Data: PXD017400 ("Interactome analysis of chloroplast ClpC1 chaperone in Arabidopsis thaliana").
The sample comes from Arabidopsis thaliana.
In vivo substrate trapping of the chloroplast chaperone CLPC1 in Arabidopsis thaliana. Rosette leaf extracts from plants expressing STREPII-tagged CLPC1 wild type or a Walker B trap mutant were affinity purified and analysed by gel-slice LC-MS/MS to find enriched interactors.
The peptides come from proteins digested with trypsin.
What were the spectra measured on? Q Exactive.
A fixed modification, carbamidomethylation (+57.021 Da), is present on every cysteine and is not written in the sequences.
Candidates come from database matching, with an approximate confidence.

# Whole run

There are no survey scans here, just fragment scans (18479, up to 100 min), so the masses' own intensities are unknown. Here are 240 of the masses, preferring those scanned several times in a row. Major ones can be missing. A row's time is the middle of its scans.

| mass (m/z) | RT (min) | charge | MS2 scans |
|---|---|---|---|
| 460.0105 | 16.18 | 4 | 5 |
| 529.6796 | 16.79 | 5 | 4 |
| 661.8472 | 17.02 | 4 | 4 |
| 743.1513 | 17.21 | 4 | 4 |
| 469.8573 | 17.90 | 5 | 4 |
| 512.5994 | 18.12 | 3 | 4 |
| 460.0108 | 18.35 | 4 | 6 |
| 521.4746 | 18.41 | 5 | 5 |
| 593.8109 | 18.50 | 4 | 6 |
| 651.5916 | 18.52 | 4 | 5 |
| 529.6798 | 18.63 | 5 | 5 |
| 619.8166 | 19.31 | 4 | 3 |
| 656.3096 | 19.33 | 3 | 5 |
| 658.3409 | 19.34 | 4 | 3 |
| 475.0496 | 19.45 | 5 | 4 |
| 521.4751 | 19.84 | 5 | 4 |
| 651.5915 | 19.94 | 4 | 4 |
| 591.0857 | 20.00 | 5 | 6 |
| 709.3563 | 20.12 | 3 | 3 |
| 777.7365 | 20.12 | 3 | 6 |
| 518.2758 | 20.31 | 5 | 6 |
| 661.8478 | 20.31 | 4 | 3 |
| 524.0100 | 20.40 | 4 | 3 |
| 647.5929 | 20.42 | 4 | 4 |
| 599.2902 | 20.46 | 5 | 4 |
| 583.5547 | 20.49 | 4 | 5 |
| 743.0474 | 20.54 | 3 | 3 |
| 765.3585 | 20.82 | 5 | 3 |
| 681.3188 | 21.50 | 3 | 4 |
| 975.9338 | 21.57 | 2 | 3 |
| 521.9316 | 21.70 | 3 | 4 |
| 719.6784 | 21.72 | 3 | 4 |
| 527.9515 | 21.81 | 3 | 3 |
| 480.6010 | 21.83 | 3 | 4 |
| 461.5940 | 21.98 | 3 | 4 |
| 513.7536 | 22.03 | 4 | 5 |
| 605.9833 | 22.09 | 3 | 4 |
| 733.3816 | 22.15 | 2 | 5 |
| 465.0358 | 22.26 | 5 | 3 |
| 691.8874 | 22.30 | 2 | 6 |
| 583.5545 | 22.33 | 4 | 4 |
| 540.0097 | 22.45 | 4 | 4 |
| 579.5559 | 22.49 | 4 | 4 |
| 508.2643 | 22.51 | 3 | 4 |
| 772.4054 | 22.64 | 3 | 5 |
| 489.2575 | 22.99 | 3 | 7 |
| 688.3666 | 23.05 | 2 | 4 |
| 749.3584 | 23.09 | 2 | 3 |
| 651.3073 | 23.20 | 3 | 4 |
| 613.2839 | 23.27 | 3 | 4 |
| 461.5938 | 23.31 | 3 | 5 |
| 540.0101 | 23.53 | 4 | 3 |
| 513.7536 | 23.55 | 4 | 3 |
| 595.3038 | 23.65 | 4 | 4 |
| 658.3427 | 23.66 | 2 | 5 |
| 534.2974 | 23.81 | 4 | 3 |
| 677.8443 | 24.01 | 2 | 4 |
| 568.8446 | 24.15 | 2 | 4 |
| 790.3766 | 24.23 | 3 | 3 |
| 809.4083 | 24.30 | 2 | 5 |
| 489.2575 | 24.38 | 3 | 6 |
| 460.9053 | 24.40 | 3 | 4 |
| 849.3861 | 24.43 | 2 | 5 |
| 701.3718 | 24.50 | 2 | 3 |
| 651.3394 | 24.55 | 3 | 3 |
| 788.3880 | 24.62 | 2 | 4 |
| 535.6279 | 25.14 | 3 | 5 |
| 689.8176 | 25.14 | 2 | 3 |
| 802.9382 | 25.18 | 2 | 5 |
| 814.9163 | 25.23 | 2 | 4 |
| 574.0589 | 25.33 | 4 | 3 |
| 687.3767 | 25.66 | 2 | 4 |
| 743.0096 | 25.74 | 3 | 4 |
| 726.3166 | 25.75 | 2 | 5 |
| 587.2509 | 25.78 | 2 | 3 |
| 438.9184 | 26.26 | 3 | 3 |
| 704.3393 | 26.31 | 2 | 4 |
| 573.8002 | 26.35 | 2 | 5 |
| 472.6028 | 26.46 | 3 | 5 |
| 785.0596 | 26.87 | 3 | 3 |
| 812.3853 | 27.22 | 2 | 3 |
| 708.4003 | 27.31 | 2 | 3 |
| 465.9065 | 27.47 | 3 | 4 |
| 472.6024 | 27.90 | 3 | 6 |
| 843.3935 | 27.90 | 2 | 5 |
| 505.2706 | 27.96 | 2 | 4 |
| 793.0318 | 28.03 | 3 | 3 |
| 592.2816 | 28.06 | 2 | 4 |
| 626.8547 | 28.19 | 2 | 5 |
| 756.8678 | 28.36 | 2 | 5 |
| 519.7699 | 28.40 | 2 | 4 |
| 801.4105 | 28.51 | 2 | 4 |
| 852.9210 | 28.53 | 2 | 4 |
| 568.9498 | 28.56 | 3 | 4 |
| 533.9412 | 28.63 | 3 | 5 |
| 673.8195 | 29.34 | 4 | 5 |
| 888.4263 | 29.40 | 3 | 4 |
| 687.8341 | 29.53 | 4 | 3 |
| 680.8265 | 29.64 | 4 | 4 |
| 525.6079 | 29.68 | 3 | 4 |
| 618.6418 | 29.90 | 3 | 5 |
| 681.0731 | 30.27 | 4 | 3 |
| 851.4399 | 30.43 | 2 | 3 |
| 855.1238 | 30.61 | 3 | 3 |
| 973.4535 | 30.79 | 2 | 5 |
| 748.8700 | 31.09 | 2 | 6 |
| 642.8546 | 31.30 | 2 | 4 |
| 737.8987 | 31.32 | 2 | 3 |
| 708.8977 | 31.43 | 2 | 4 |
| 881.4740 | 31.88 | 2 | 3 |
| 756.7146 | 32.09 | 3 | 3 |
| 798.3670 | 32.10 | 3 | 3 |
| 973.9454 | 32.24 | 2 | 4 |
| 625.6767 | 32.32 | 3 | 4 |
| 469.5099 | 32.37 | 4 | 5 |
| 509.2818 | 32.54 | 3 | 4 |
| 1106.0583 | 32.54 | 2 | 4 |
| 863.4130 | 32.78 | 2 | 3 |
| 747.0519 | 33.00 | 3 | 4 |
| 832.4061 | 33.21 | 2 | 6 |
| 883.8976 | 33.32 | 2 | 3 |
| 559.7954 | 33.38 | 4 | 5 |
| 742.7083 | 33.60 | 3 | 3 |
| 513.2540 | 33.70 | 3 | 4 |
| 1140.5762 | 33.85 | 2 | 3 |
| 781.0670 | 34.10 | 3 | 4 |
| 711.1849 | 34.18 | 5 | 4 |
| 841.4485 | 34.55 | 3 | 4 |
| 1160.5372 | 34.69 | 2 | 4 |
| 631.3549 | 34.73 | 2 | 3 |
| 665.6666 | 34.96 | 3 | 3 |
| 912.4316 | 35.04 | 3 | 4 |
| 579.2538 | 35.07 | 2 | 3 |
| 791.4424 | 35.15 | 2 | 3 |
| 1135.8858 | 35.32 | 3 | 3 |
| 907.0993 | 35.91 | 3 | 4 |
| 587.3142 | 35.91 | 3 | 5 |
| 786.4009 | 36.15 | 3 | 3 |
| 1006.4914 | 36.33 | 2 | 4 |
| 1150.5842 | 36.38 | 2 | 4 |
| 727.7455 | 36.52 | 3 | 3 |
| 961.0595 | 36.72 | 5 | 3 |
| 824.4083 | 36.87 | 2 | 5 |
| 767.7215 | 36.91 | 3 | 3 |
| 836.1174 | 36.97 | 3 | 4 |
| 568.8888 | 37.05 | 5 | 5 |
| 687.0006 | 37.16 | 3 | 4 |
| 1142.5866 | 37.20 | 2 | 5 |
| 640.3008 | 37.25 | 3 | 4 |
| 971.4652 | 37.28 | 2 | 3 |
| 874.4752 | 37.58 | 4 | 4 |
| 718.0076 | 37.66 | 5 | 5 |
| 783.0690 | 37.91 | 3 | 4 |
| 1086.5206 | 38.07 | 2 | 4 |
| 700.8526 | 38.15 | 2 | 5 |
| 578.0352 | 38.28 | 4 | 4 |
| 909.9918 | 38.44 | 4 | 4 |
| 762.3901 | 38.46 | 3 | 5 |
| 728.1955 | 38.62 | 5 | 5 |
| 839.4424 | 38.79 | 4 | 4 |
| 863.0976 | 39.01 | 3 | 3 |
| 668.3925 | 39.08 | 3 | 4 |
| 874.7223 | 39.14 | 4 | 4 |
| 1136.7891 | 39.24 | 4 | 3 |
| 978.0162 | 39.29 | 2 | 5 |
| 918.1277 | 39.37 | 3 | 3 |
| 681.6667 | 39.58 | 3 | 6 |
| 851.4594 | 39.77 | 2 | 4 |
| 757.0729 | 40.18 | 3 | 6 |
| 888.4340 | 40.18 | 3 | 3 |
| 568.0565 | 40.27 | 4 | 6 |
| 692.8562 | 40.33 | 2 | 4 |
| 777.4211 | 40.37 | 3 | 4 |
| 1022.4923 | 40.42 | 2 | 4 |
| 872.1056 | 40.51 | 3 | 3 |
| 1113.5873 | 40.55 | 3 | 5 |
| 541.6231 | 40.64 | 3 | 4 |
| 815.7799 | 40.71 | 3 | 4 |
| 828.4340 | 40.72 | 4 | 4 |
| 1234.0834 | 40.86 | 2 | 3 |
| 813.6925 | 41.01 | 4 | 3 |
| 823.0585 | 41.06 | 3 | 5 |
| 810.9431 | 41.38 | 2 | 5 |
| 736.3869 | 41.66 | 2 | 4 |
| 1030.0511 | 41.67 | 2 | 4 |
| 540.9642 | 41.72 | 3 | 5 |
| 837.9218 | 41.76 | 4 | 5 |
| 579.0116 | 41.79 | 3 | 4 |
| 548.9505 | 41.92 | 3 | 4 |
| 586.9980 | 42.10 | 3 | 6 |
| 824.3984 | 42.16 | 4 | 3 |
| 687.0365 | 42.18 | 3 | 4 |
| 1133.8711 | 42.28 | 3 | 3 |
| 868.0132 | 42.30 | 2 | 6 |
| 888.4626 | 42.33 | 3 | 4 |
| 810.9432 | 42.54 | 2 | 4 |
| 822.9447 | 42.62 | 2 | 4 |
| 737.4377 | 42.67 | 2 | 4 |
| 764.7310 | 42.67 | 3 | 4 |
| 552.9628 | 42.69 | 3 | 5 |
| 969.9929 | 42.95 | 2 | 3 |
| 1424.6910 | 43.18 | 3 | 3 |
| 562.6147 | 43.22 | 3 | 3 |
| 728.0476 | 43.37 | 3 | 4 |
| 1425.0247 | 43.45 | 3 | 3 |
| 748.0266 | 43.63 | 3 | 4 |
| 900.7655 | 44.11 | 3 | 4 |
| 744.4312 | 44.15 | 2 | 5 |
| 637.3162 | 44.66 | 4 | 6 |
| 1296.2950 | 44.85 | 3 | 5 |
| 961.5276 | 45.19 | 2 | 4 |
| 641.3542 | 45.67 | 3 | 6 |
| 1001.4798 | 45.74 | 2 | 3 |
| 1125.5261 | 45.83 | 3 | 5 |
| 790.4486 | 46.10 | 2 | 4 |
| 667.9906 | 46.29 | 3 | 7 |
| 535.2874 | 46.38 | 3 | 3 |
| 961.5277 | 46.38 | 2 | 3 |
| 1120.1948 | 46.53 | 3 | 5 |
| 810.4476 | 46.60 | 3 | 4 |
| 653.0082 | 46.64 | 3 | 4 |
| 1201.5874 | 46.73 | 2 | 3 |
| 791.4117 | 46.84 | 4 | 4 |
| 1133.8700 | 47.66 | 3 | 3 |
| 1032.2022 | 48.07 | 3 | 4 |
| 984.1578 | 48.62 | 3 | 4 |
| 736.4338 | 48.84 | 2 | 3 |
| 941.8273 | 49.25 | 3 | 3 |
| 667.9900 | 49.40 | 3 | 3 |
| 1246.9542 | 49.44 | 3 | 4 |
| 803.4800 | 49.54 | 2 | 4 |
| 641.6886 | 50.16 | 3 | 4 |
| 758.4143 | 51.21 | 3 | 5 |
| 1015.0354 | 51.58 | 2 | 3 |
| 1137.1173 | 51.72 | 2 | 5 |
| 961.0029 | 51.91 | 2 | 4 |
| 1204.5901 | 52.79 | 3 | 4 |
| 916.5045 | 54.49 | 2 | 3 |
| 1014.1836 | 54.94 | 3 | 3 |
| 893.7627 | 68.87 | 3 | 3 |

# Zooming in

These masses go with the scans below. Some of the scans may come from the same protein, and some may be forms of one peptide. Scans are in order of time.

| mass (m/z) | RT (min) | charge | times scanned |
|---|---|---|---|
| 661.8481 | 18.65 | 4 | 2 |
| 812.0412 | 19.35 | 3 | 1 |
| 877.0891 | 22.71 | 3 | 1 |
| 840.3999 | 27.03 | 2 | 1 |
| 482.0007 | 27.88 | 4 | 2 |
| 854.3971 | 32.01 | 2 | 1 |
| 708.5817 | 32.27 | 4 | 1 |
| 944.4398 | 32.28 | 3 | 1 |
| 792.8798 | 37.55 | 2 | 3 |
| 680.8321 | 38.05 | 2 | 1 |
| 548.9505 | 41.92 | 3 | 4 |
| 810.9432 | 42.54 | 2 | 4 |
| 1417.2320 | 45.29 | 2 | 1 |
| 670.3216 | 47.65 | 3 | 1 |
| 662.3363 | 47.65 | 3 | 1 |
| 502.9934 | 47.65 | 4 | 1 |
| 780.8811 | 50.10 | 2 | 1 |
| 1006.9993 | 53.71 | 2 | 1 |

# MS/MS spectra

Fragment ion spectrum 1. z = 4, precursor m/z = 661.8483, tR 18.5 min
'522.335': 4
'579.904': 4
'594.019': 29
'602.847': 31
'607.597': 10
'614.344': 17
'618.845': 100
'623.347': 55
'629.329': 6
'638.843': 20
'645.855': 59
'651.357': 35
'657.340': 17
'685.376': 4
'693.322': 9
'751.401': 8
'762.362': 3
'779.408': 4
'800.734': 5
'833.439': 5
Proposed sequence: none found

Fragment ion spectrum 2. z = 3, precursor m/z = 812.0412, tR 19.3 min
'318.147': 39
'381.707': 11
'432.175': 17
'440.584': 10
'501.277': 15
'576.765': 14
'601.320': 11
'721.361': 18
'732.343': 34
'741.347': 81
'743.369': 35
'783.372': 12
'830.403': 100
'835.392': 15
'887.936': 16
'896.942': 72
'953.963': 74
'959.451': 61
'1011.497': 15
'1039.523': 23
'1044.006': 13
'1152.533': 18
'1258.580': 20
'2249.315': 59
Proposed sequence: not identified

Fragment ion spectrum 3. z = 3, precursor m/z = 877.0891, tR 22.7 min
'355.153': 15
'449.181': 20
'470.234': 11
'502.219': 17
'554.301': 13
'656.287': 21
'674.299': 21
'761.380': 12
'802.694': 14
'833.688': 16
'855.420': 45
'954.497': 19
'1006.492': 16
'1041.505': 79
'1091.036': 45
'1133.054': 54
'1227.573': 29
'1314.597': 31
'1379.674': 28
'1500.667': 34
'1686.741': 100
Proposed sequence: DASVETAKPDAAASGEGEKPVAVTEAE
Reliability: highly likely
From: Clathrin light chain 1 (At2g20760, Q9SKU1)
Ion assignments: y4 (449.181), b5 (502.219), b7 +TA (674.299), b13 (1227.573), b14 +S (1314.597), b16 +GE (1500.667), b18 +GE (1686.741), b22^2+ (1041.505), b23^2+ +V (1091.036), b7-H2O (656.287), b24-NH3^2+ (1133.054)

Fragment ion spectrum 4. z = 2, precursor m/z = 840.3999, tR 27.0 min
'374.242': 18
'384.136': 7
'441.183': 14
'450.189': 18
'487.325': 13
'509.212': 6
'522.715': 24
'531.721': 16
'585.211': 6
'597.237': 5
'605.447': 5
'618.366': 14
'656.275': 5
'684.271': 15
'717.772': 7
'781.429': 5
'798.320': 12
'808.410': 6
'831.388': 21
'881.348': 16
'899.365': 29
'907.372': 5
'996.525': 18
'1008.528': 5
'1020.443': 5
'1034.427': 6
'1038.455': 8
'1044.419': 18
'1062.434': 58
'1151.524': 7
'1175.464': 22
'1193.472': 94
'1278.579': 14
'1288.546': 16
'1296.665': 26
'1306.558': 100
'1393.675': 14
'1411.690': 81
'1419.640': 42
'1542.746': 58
Proposed sequence: HMDGSGVNTYMLINK
Reliability: almost certain
From: Catalase-2 (CAT2, P25819)
Ion assignments: y3 +INK (374.242), y4 +L (487.325), y5 +M (618.366), y6 +Y (781.429), y8 +NT (996.525), y12 (1296.665), y13 +D (1411.690), y14 +M (1542.746), b3 +HMD (384.136), b6 +GSG (585.211), b7 +V (684.271), b8 +N (798.320), b9 +T (899.365), b9^2+ (450.189), b10 +Y (1062.434), b10^2+ (531.721), b11 +M (1193.472), b11^2+ (597.237), b12 +L (1306.558), b13 +I (1419.640), y13-H2O (1393.675), b9-H2O (881.348), b9-H2O^2+ (441.183), b10-H2O (1044.419), b10-H2O^2+ (522.715), b11-H2O (1175.464), b12-H2O (1288.546), parent-H2O^2+ (831.388)

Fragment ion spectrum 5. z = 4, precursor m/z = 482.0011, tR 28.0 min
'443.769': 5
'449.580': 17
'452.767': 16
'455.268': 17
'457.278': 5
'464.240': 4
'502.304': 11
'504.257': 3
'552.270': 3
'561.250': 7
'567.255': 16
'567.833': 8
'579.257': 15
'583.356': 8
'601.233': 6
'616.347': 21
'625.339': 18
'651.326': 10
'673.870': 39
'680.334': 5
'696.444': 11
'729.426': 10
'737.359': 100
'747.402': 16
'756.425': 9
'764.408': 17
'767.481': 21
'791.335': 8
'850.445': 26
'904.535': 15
Proposed sequence: DGMKFPDMVHALKPNPK
Reliability: almost certain
From: Catalase-2 (CAT2, P25819) (or a close relative)
Ion assignments: y4 (455.268), y5 +K (583.356), y6 +L (696.444), y7 +A (767.481), y8 +H (904.535), y8^2+ (452.767), y9^2+ +V (502.304), y10^2+ +M (567.833), y11^2+ +D (625.339), y12^2+ +P (673.870), y12^3+ (449.580), y13^2+ +F (747.402), b5 (579.257), b7 +PD (791.335), b5-H2O (561.250)

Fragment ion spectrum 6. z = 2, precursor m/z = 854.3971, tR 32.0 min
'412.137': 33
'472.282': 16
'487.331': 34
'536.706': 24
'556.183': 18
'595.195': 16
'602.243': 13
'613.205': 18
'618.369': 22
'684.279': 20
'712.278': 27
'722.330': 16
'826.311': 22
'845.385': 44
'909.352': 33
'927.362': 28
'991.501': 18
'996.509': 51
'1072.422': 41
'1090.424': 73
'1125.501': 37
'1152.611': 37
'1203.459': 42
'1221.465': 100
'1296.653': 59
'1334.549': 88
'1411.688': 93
Compared with scan 4, this peptide measures about 27.99 Da heavier. The peaks in common include scan 4's y4, y5, y8, y12 and y13. Shifted by that mass: scan 4's b6 to 613.205, b7 to 712.278, b8 to 826.311, b9 to 927.362, b10 to 1090.424.
Proposed sequence: (fo)-HMDGSGVNTYMLINK
Reliability: highly likely
From: Catalase-2 (CAT2, P25819)
Ion assignments: y4 (487.331), y5 +M (618.369), y8 +NTY (996.509), y10 +GV (1152.611), y12 +GS (1296.653), y13 +D (1411.688), b5 (556.183), b6 +G (613.205), b7 +V (712.278), b8 +N (826.311), b9 +T (927.362), b10 +Y (1090.424), b11 +M (1221.465), b12 +L (1334.549), b6-H2O (595.195), b9-H2O (909.352), b10-H2O (1072.422), b10-H2O^2+ (536.706), b11-H2O (1203.459), a7 (684.279), parent-H2O^2+ (845.385)

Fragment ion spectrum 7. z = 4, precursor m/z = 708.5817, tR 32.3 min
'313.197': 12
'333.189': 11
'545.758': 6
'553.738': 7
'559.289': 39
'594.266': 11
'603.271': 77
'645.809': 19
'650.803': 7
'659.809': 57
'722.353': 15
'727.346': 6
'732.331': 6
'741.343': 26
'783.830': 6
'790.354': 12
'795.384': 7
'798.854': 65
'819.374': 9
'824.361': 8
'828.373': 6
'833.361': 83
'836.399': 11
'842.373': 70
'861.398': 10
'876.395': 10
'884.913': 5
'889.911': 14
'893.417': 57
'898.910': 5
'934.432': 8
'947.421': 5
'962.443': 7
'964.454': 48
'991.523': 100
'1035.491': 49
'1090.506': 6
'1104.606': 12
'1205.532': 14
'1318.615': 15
Proposed sequence: VGGTNHSHATQDLYDSIAAGNYPEWK
Reliability: almost certain
From: Catalase-2 (CAT2, P25819)
Ion assignments: y2 +WK (333.189), y4 +PE (559.289), y5 +Y (722.353), y6 +N (836.399), y7 +G (893.417), y8 +A (964.454), y9 +A (1035.491), b8 (790.354), b9 +A (861.398), b10 +T (962.443), b11 +Q (1090.506), b11^2+ (545.758), b12 +D (1205.532), b12^2+ (603.271), b13 +L (1318.615), b13^2+ (659.809), b14^2+ +Y (741.343), b15^2+ +D (798.854), b16^2+ +S (842.373), b17^2+ +I (898.910), b18^2+ +A (934.432), y6-NH3 (819.374), y7-NH3 (876.395), y8-NH3 (947.421), b12-H2O^2+ (594.266), b13-H2O^2+ (650.803), b14-H2O^2+ (732.331), b16-H2O^2+ (833.361), b17-H2O^2+ (889.911)

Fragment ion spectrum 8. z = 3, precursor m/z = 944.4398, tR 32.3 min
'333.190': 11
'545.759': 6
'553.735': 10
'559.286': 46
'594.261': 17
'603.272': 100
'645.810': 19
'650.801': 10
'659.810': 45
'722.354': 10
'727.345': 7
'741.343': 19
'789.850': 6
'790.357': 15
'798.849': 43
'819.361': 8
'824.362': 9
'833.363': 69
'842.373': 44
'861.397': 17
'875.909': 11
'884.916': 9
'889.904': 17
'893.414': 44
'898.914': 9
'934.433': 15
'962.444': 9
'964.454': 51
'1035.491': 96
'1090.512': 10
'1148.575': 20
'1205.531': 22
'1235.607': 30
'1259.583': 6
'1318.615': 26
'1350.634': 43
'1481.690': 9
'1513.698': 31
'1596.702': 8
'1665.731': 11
The same neutral mass as scan 7, in a different charge state and at about the same time. Shared peaks include that scan's b17^2+, b18^2+, y2, y4, y5, y7, y8 and y9.
Proposed sequence: VGGTNHSHATQDLYDSIAAGNYPEWK
Reliability: almost certain
From: Catalase-2 (CAT2, P25819)
Ion assignments: y2 +WK (333.190), y4 +PE (559.286), y5 +Y (722.354), y7 +GN (893.414), y8 +A (964.454), y9 +A (1035.491), y10 +I (1148.575), y11 +S (1235.607), y12 +D (1350.634), y13 +Y (1513.698), b8 (790.357), b9 +A (861.397), b10 +T (962.444), b11 +Q (1090.512), b11^2+ (545.759), b12 +D (1205.531), b12^2+ (603.272), b13 +L (1318.615), b13^2+ (659.810), b14 +Y (1481.690), b14^2+ (741.343), b15 +D (1596.702), b15^2+ (798.849), b16^2+ +S (842.373), b17^2+ +I (898.914), b18^2+ +A (934.433), y6-NH3 (819.361), b12-H2O^2+ (594.261), b13-H2O^2+ (650.801), b15-H2O^2+ (789.850), b16-H2O (1665.731), b16-H2O^2+ (833.363), b17-H2O^2+ (889.904)

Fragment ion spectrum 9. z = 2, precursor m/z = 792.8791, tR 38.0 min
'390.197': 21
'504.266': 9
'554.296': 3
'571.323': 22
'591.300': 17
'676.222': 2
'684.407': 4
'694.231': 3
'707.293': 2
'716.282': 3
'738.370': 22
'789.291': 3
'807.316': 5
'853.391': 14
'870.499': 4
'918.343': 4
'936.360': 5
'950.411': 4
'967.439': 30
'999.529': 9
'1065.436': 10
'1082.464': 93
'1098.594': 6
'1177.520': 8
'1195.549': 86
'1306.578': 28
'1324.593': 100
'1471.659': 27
Proposed sequence: IFEIDNDFSDLEK
Reliability: almost certain
From: Acetyl-coenzyme A carboxylase carboxyl transferase subunit beta, chloroplastic (accD, P56765)
Ion assignments: y4 (504.266), y5 +S (591.300), y6 +F (738.370), y7 +D (853.391), y8 +N (967.439), y9 +D (1082.464), y10 +I (1195.549), y11 +E (1324.593), y12 +F (1471.659), y8-NH3 (950.411), y9-NH3 (1065.436), y11-H2O (1306.578)

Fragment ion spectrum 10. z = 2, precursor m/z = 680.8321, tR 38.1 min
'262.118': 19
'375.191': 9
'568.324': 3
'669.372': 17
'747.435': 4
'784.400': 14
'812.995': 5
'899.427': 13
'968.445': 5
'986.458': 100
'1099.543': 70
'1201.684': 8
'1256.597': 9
Proposed sequence: NFISDDTFFVR
Reliability: almost certain
From: Acetyl-coenzyme A carboxylase carboxyl transferase subunit beta, chloroplastic (accD, P56765)
Ion assignments: y4 (568.324), y5 +T (669.372), y6 +D (784.400), y7 +D (899.427), y8 +S (986.458), y9 +I (1099.543), b2 +NF (262.118), y8-H2O (968.445)

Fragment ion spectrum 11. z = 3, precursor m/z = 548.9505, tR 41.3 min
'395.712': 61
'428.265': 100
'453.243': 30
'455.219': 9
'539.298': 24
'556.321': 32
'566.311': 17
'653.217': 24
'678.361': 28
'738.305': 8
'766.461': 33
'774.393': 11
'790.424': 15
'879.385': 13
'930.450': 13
Proposed sequence: TWPEDILPLQPVGR plus an aluminium ion in place of three protons (+23.958 Da), site not determined
Reliability: about even
From: Catalase-2 (CAT2, P25819), if the peptide is right
Ion assignments: y4 (428.265), y5 +Q (556.321), y7 +PL (766.461), y10^2+ +D(al)IL (566.311), y12^3+ +PE (453.243), b5 (653.217), b7 +IL (879.385), y5-NH3 (539.298)

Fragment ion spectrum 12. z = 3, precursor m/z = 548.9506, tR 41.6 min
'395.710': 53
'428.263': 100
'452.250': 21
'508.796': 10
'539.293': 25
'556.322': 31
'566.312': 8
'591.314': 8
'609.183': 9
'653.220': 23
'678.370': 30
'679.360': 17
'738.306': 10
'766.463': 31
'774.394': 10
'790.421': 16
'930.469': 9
Proposed sequence: unknown

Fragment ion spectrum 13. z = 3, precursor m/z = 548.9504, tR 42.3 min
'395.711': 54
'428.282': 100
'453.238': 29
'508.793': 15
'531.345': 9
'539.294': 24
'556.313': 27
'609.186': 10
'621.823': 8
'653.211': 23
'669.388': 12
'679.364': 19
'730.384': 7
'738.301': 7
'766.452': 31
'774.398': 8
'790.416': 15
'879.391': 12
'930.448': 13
Proposed sequence: TWPEDILPLQPVGR with an aluminium ion in place of three protons (+23.958 Da); the site is not settled
Reliability: about even
From: Catalase-2 (CAT2, P25819), if the peptide is right
Ion assignments: y5 (556.313), y6 +L (669.388), y7 +P (766.452), y12^2+ (679.364), y12^3+ (453.238), b5 (653.211), b7 +IL (879.391), y5-NH3 (539.294), y11-H2O^2+ (621.823)

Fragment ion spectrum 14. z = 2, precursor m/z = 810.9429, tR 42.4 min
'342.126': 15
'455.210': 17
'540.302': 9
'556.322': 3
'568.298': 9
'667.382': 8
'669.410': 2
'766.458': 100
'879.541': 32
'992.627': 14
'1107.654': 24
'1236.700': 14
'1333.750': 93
Proposed sequence: TWPEDILPLQPVGR
Reliability: almost certain
From: Catalase-2 (CAT2, P25819)
Ion assignments: y5 (556.322), y6 +L (669.410), y7 +P (766.458), y8 +L (879.541), y9 +I (992.627), y10 +D (1107.654), y11 +E (1236.700), y12 +P (1333.750), y12^2+ (667.382), int(PEDIL) (568.298)

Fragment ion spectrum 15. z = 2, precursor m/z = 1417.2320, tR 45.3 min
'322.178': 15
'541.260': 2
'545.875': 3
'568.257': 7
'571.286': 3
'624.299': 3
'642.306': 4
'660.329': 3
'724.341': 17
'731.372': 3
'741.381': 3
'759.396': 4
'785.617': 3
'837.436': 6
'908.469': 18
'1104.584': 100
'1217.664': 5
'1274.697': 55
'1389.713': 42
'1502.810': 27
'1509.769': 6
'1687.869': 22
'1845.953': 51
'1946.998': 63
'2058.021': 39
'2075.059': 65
Proposed sequence: TTGLTDAVQTGTGQLN(deam)GIPVALGVMDFR
Reliability: almost certain
From: Acetyl-coenzyme A carboxylase carboxyl transferase subunit beta, chloroplastic (accD, P56765)
Ion assignments: y4 (568.257), y6 +GV (724.341), y7 +L (837.436), y8 +A (908.469), y10 +PV (1104.584), y11 +I (1217.664), y12 +G (1274.697), y13 +N(deam) (1389.713), y14 +L (1502.810), y16 +GQ (1687.869), y18 +GT (1845.953), y19 +T (1946.998), y20 +Q (2075.059), b7 (660.329), b8 +V (759.396), y20-NH3 (2058.021), b7-H2O (642.306), b8-H2O (741.381)

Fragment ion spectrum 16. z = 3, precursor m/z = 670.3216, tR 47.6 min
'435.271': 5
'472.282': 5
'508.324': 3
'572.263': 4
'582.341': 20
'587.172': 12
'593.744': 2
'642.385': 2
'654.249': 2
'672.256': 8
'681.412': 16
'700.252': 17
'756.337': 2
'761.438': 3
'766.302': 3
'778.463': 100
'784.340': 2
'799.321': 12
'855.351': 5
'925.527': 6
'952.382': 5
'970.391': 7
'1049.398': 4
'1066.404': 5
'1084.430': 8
Proposed sequence: EGNFDLVGNNFPVFFIR plus an aluminium ion in place of three protons (+23.958 Da), site not determined
Reliability: highly likely
From: Catalase-2 (CAT2, P25819)
Ion assignments: y3 +FIR (435.271), y4 +F (582.341), y5 +V (681.412), y6 +P (778.463), y7 +F (925.527), b5 (587.172), b6 +L (700.252), b7 +V (799.321), b9 +GN (970.391), b10 +N (1084.430), y6-NH3 (761.438), b9-H2O (952.382), b10-H2O (1066.404), a6 (672.256)

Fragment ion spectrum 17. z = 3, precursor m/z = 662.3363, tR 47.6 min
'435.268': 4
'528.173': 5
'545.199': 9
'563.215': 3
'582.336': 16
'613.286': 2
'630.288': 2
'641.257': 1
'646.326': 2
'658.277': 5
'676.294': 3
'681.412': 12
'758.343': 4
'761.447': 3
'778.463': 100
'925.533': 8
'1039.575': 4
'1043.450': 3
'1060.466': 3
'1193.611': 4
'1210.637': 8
Relative to scan 16, the neutral mass is about 23.96 Da lighter. Shared peaks include that scan's y3, y4, y5, y6 and y7. Moved by the same mass: that scan's b5 to 563.215, b6 to 676.294, b10 to 1060.466.
Proposed sequence: EGNFDLVGNNFPVFFIR
Reliability: almost certain
From: Catalase-2 (CAT2, P25819)
Ion assignments: y3 +FIR (435.268), y4 +F (582.336), y5 +V (681.412), y6 +P (778.463), y7 +F (925.533), y8 +N (1039.575), y10 +GN (1210.637), b5 (563.215), b6 +L (676.294), b10 (1060.466), y6-NH3 (761.447), y10-NH3 (1193.611), b5-H2O (545.199), b6-H2O (658.277), b7-NH3 (758.343), b10-NH3 (1043.450)

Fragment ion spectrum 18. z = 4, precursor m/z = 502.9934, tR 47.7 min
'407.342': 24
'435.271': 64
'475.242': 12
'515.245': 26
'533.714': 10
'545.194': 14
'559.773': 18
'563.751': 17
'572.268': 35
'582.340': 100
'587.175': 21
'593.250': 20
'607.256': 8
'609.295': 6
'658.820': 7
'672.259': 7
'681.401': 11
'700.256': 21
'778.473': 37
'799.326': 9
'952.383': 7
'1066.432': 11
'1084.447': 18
Same neutral mass as scan 16, in a different charge state and at about the same time. Shared peaks include that scan's b5, b6, b7, b10, y3, y4, y5 and y6.
Proposed sequence: EGNFDLVGNNFPVFFIR with an aluminium ion in place of three protons (+23.958 Da); the site is not settled
Reliability: highly likely
From: Catalase-2 (CAT2, P25819)
Ion assignments: y3 +FIR (435.271), y4 +F (582.340), y5 +V (681.401), y6 +P (778.473), b5 (587.175), b6 +L (700.256), b7 +V (799.326), b10 +GNN (1084.447), b9-H2O (952.383), b10-H2O (1066.432), a6 (672.259)

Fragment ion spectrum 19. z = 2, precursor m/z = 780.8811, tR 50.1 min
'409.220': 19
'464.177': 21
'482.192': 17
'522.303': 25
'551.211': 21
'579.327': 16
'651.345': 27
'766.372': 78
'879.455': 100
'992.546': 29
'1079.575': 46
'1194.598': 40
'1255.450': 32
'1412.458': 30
Proposed sequence: (pyro)-QPASDSLLDELFSR
Reliability: almost certain
From: Farnesylcysteine lyase (FCLY, P57681)
Ion assignments: y3 +FSR (409.220), y4 +L (522.303), y5 +E (651.345), y6 +D (766.372), y7 +L (879.455), y8 +L (992.546), y9 +S (1079.575), y10 +D (1194.598), b5 (482.192), b5-H2O (464.177), b6-H2O (551.211)

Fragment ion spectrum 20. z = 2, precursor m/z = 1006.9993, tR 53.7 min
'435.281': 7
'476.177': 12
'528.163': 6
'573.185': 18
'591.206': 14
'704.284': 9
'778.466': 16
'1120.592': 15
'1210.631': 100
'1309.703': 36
Proposed sequence: (fo)-EGNFDLVGNNFPVFFIR
Reliability: about even
From: Catalase-2 (CAT2, P25819), if the peptide is right
Ion assignments: y6 (778.466), y10 (1210.631), y11 +V (1309.703), b4 (476.177), b5 +D (591.206), b6 +L (704.284), b5-H2O (573.185)

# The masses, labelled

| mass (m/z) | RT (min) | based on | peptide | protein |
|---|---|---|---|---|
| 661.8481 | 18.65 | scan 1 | unlabelled | - |
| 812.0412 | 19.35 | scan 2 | unlabelled | - |
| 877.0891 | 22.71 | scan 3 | DASVETAKPDAAASGEGEKPVAVTEAE | At2g20760 |
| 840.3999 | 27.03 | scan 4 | HMDGSGVNTYMLINK | CAT2 |
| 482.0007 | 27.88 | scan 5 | DGMKFPDMVHALKPNPK | CAT2 (or a close relative) |
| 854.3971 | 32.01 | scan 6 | (fo)-HMDGSGVNTYMLINK | CAT2 |
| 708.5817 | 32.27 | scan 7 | VGGTNHSHATQDLYDSIAAGNYPEWK | CAT2 |
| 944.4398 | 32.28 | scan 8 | VGGTNHSHATQDLYDSIAAGNYPEWK | CAT2 |
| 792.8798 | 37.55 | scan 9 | IFEIDNDFSDLEK | accD |
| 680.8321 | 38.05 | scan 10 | NFISDDTFFVR | accD |
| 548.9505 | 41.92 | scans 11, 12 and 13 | TWPEDILPLQPVGR and an aluminium ion in place of three protons (+23.958 Da), position not fixed by the fragments (only a guess) | CAT2, if the peptide is right |
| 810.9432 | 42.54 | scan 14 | TWPEDILPLQPVGR | CAT2 |
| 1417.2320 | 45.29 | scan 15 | TTGLTDAVQTGTGQLN(deam)GIPVALGVMDFR | accD |
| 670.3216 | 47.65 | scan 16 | EGNFDLVGNNFPVFFIR plus an aluminium ion in place of three protons (+23.958 Da), site not determined | CAT2 |
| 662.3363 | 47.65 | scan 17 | EGNFDLVGNNFPVFFIR | CAT2 |
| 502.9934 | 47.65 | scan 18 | EGNFDLVGNNFPVFFIR + an aluminium ion in place of three protons (+23.958 Da) (site open) | CAT2 |
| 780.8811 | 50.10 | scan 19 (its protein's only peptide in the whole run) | (pyro)-QPASDSLLDELFSR | FCLY (rests on one peptide) |
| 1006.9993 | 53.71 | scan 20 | (fo)-EGNFDLVGNNFPVFFIR (only a guess) | CAT2, if the peptide is right |

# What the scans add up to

- Scans 4, 5, 6, 7, 8, 14, 16, 17 and 18: 5 peptides of Catalase-2 (CAT2, P25819). These scans cover residues 130-163, 201-215, 243-268 and 292-305 of its 492 residues. 1 of the peptides could also come from a close relative. Scans 11, 13 and 20 may belong here too.
- Scans 9, 10 and 15: 3 peptides of Acetyl-coenzyme A carboxylase carboxyl transferase subunit beta, chloroplastic (accD, P56765). These scans cover residues 77-87, 104-116 and 303-330 of its 488 residues.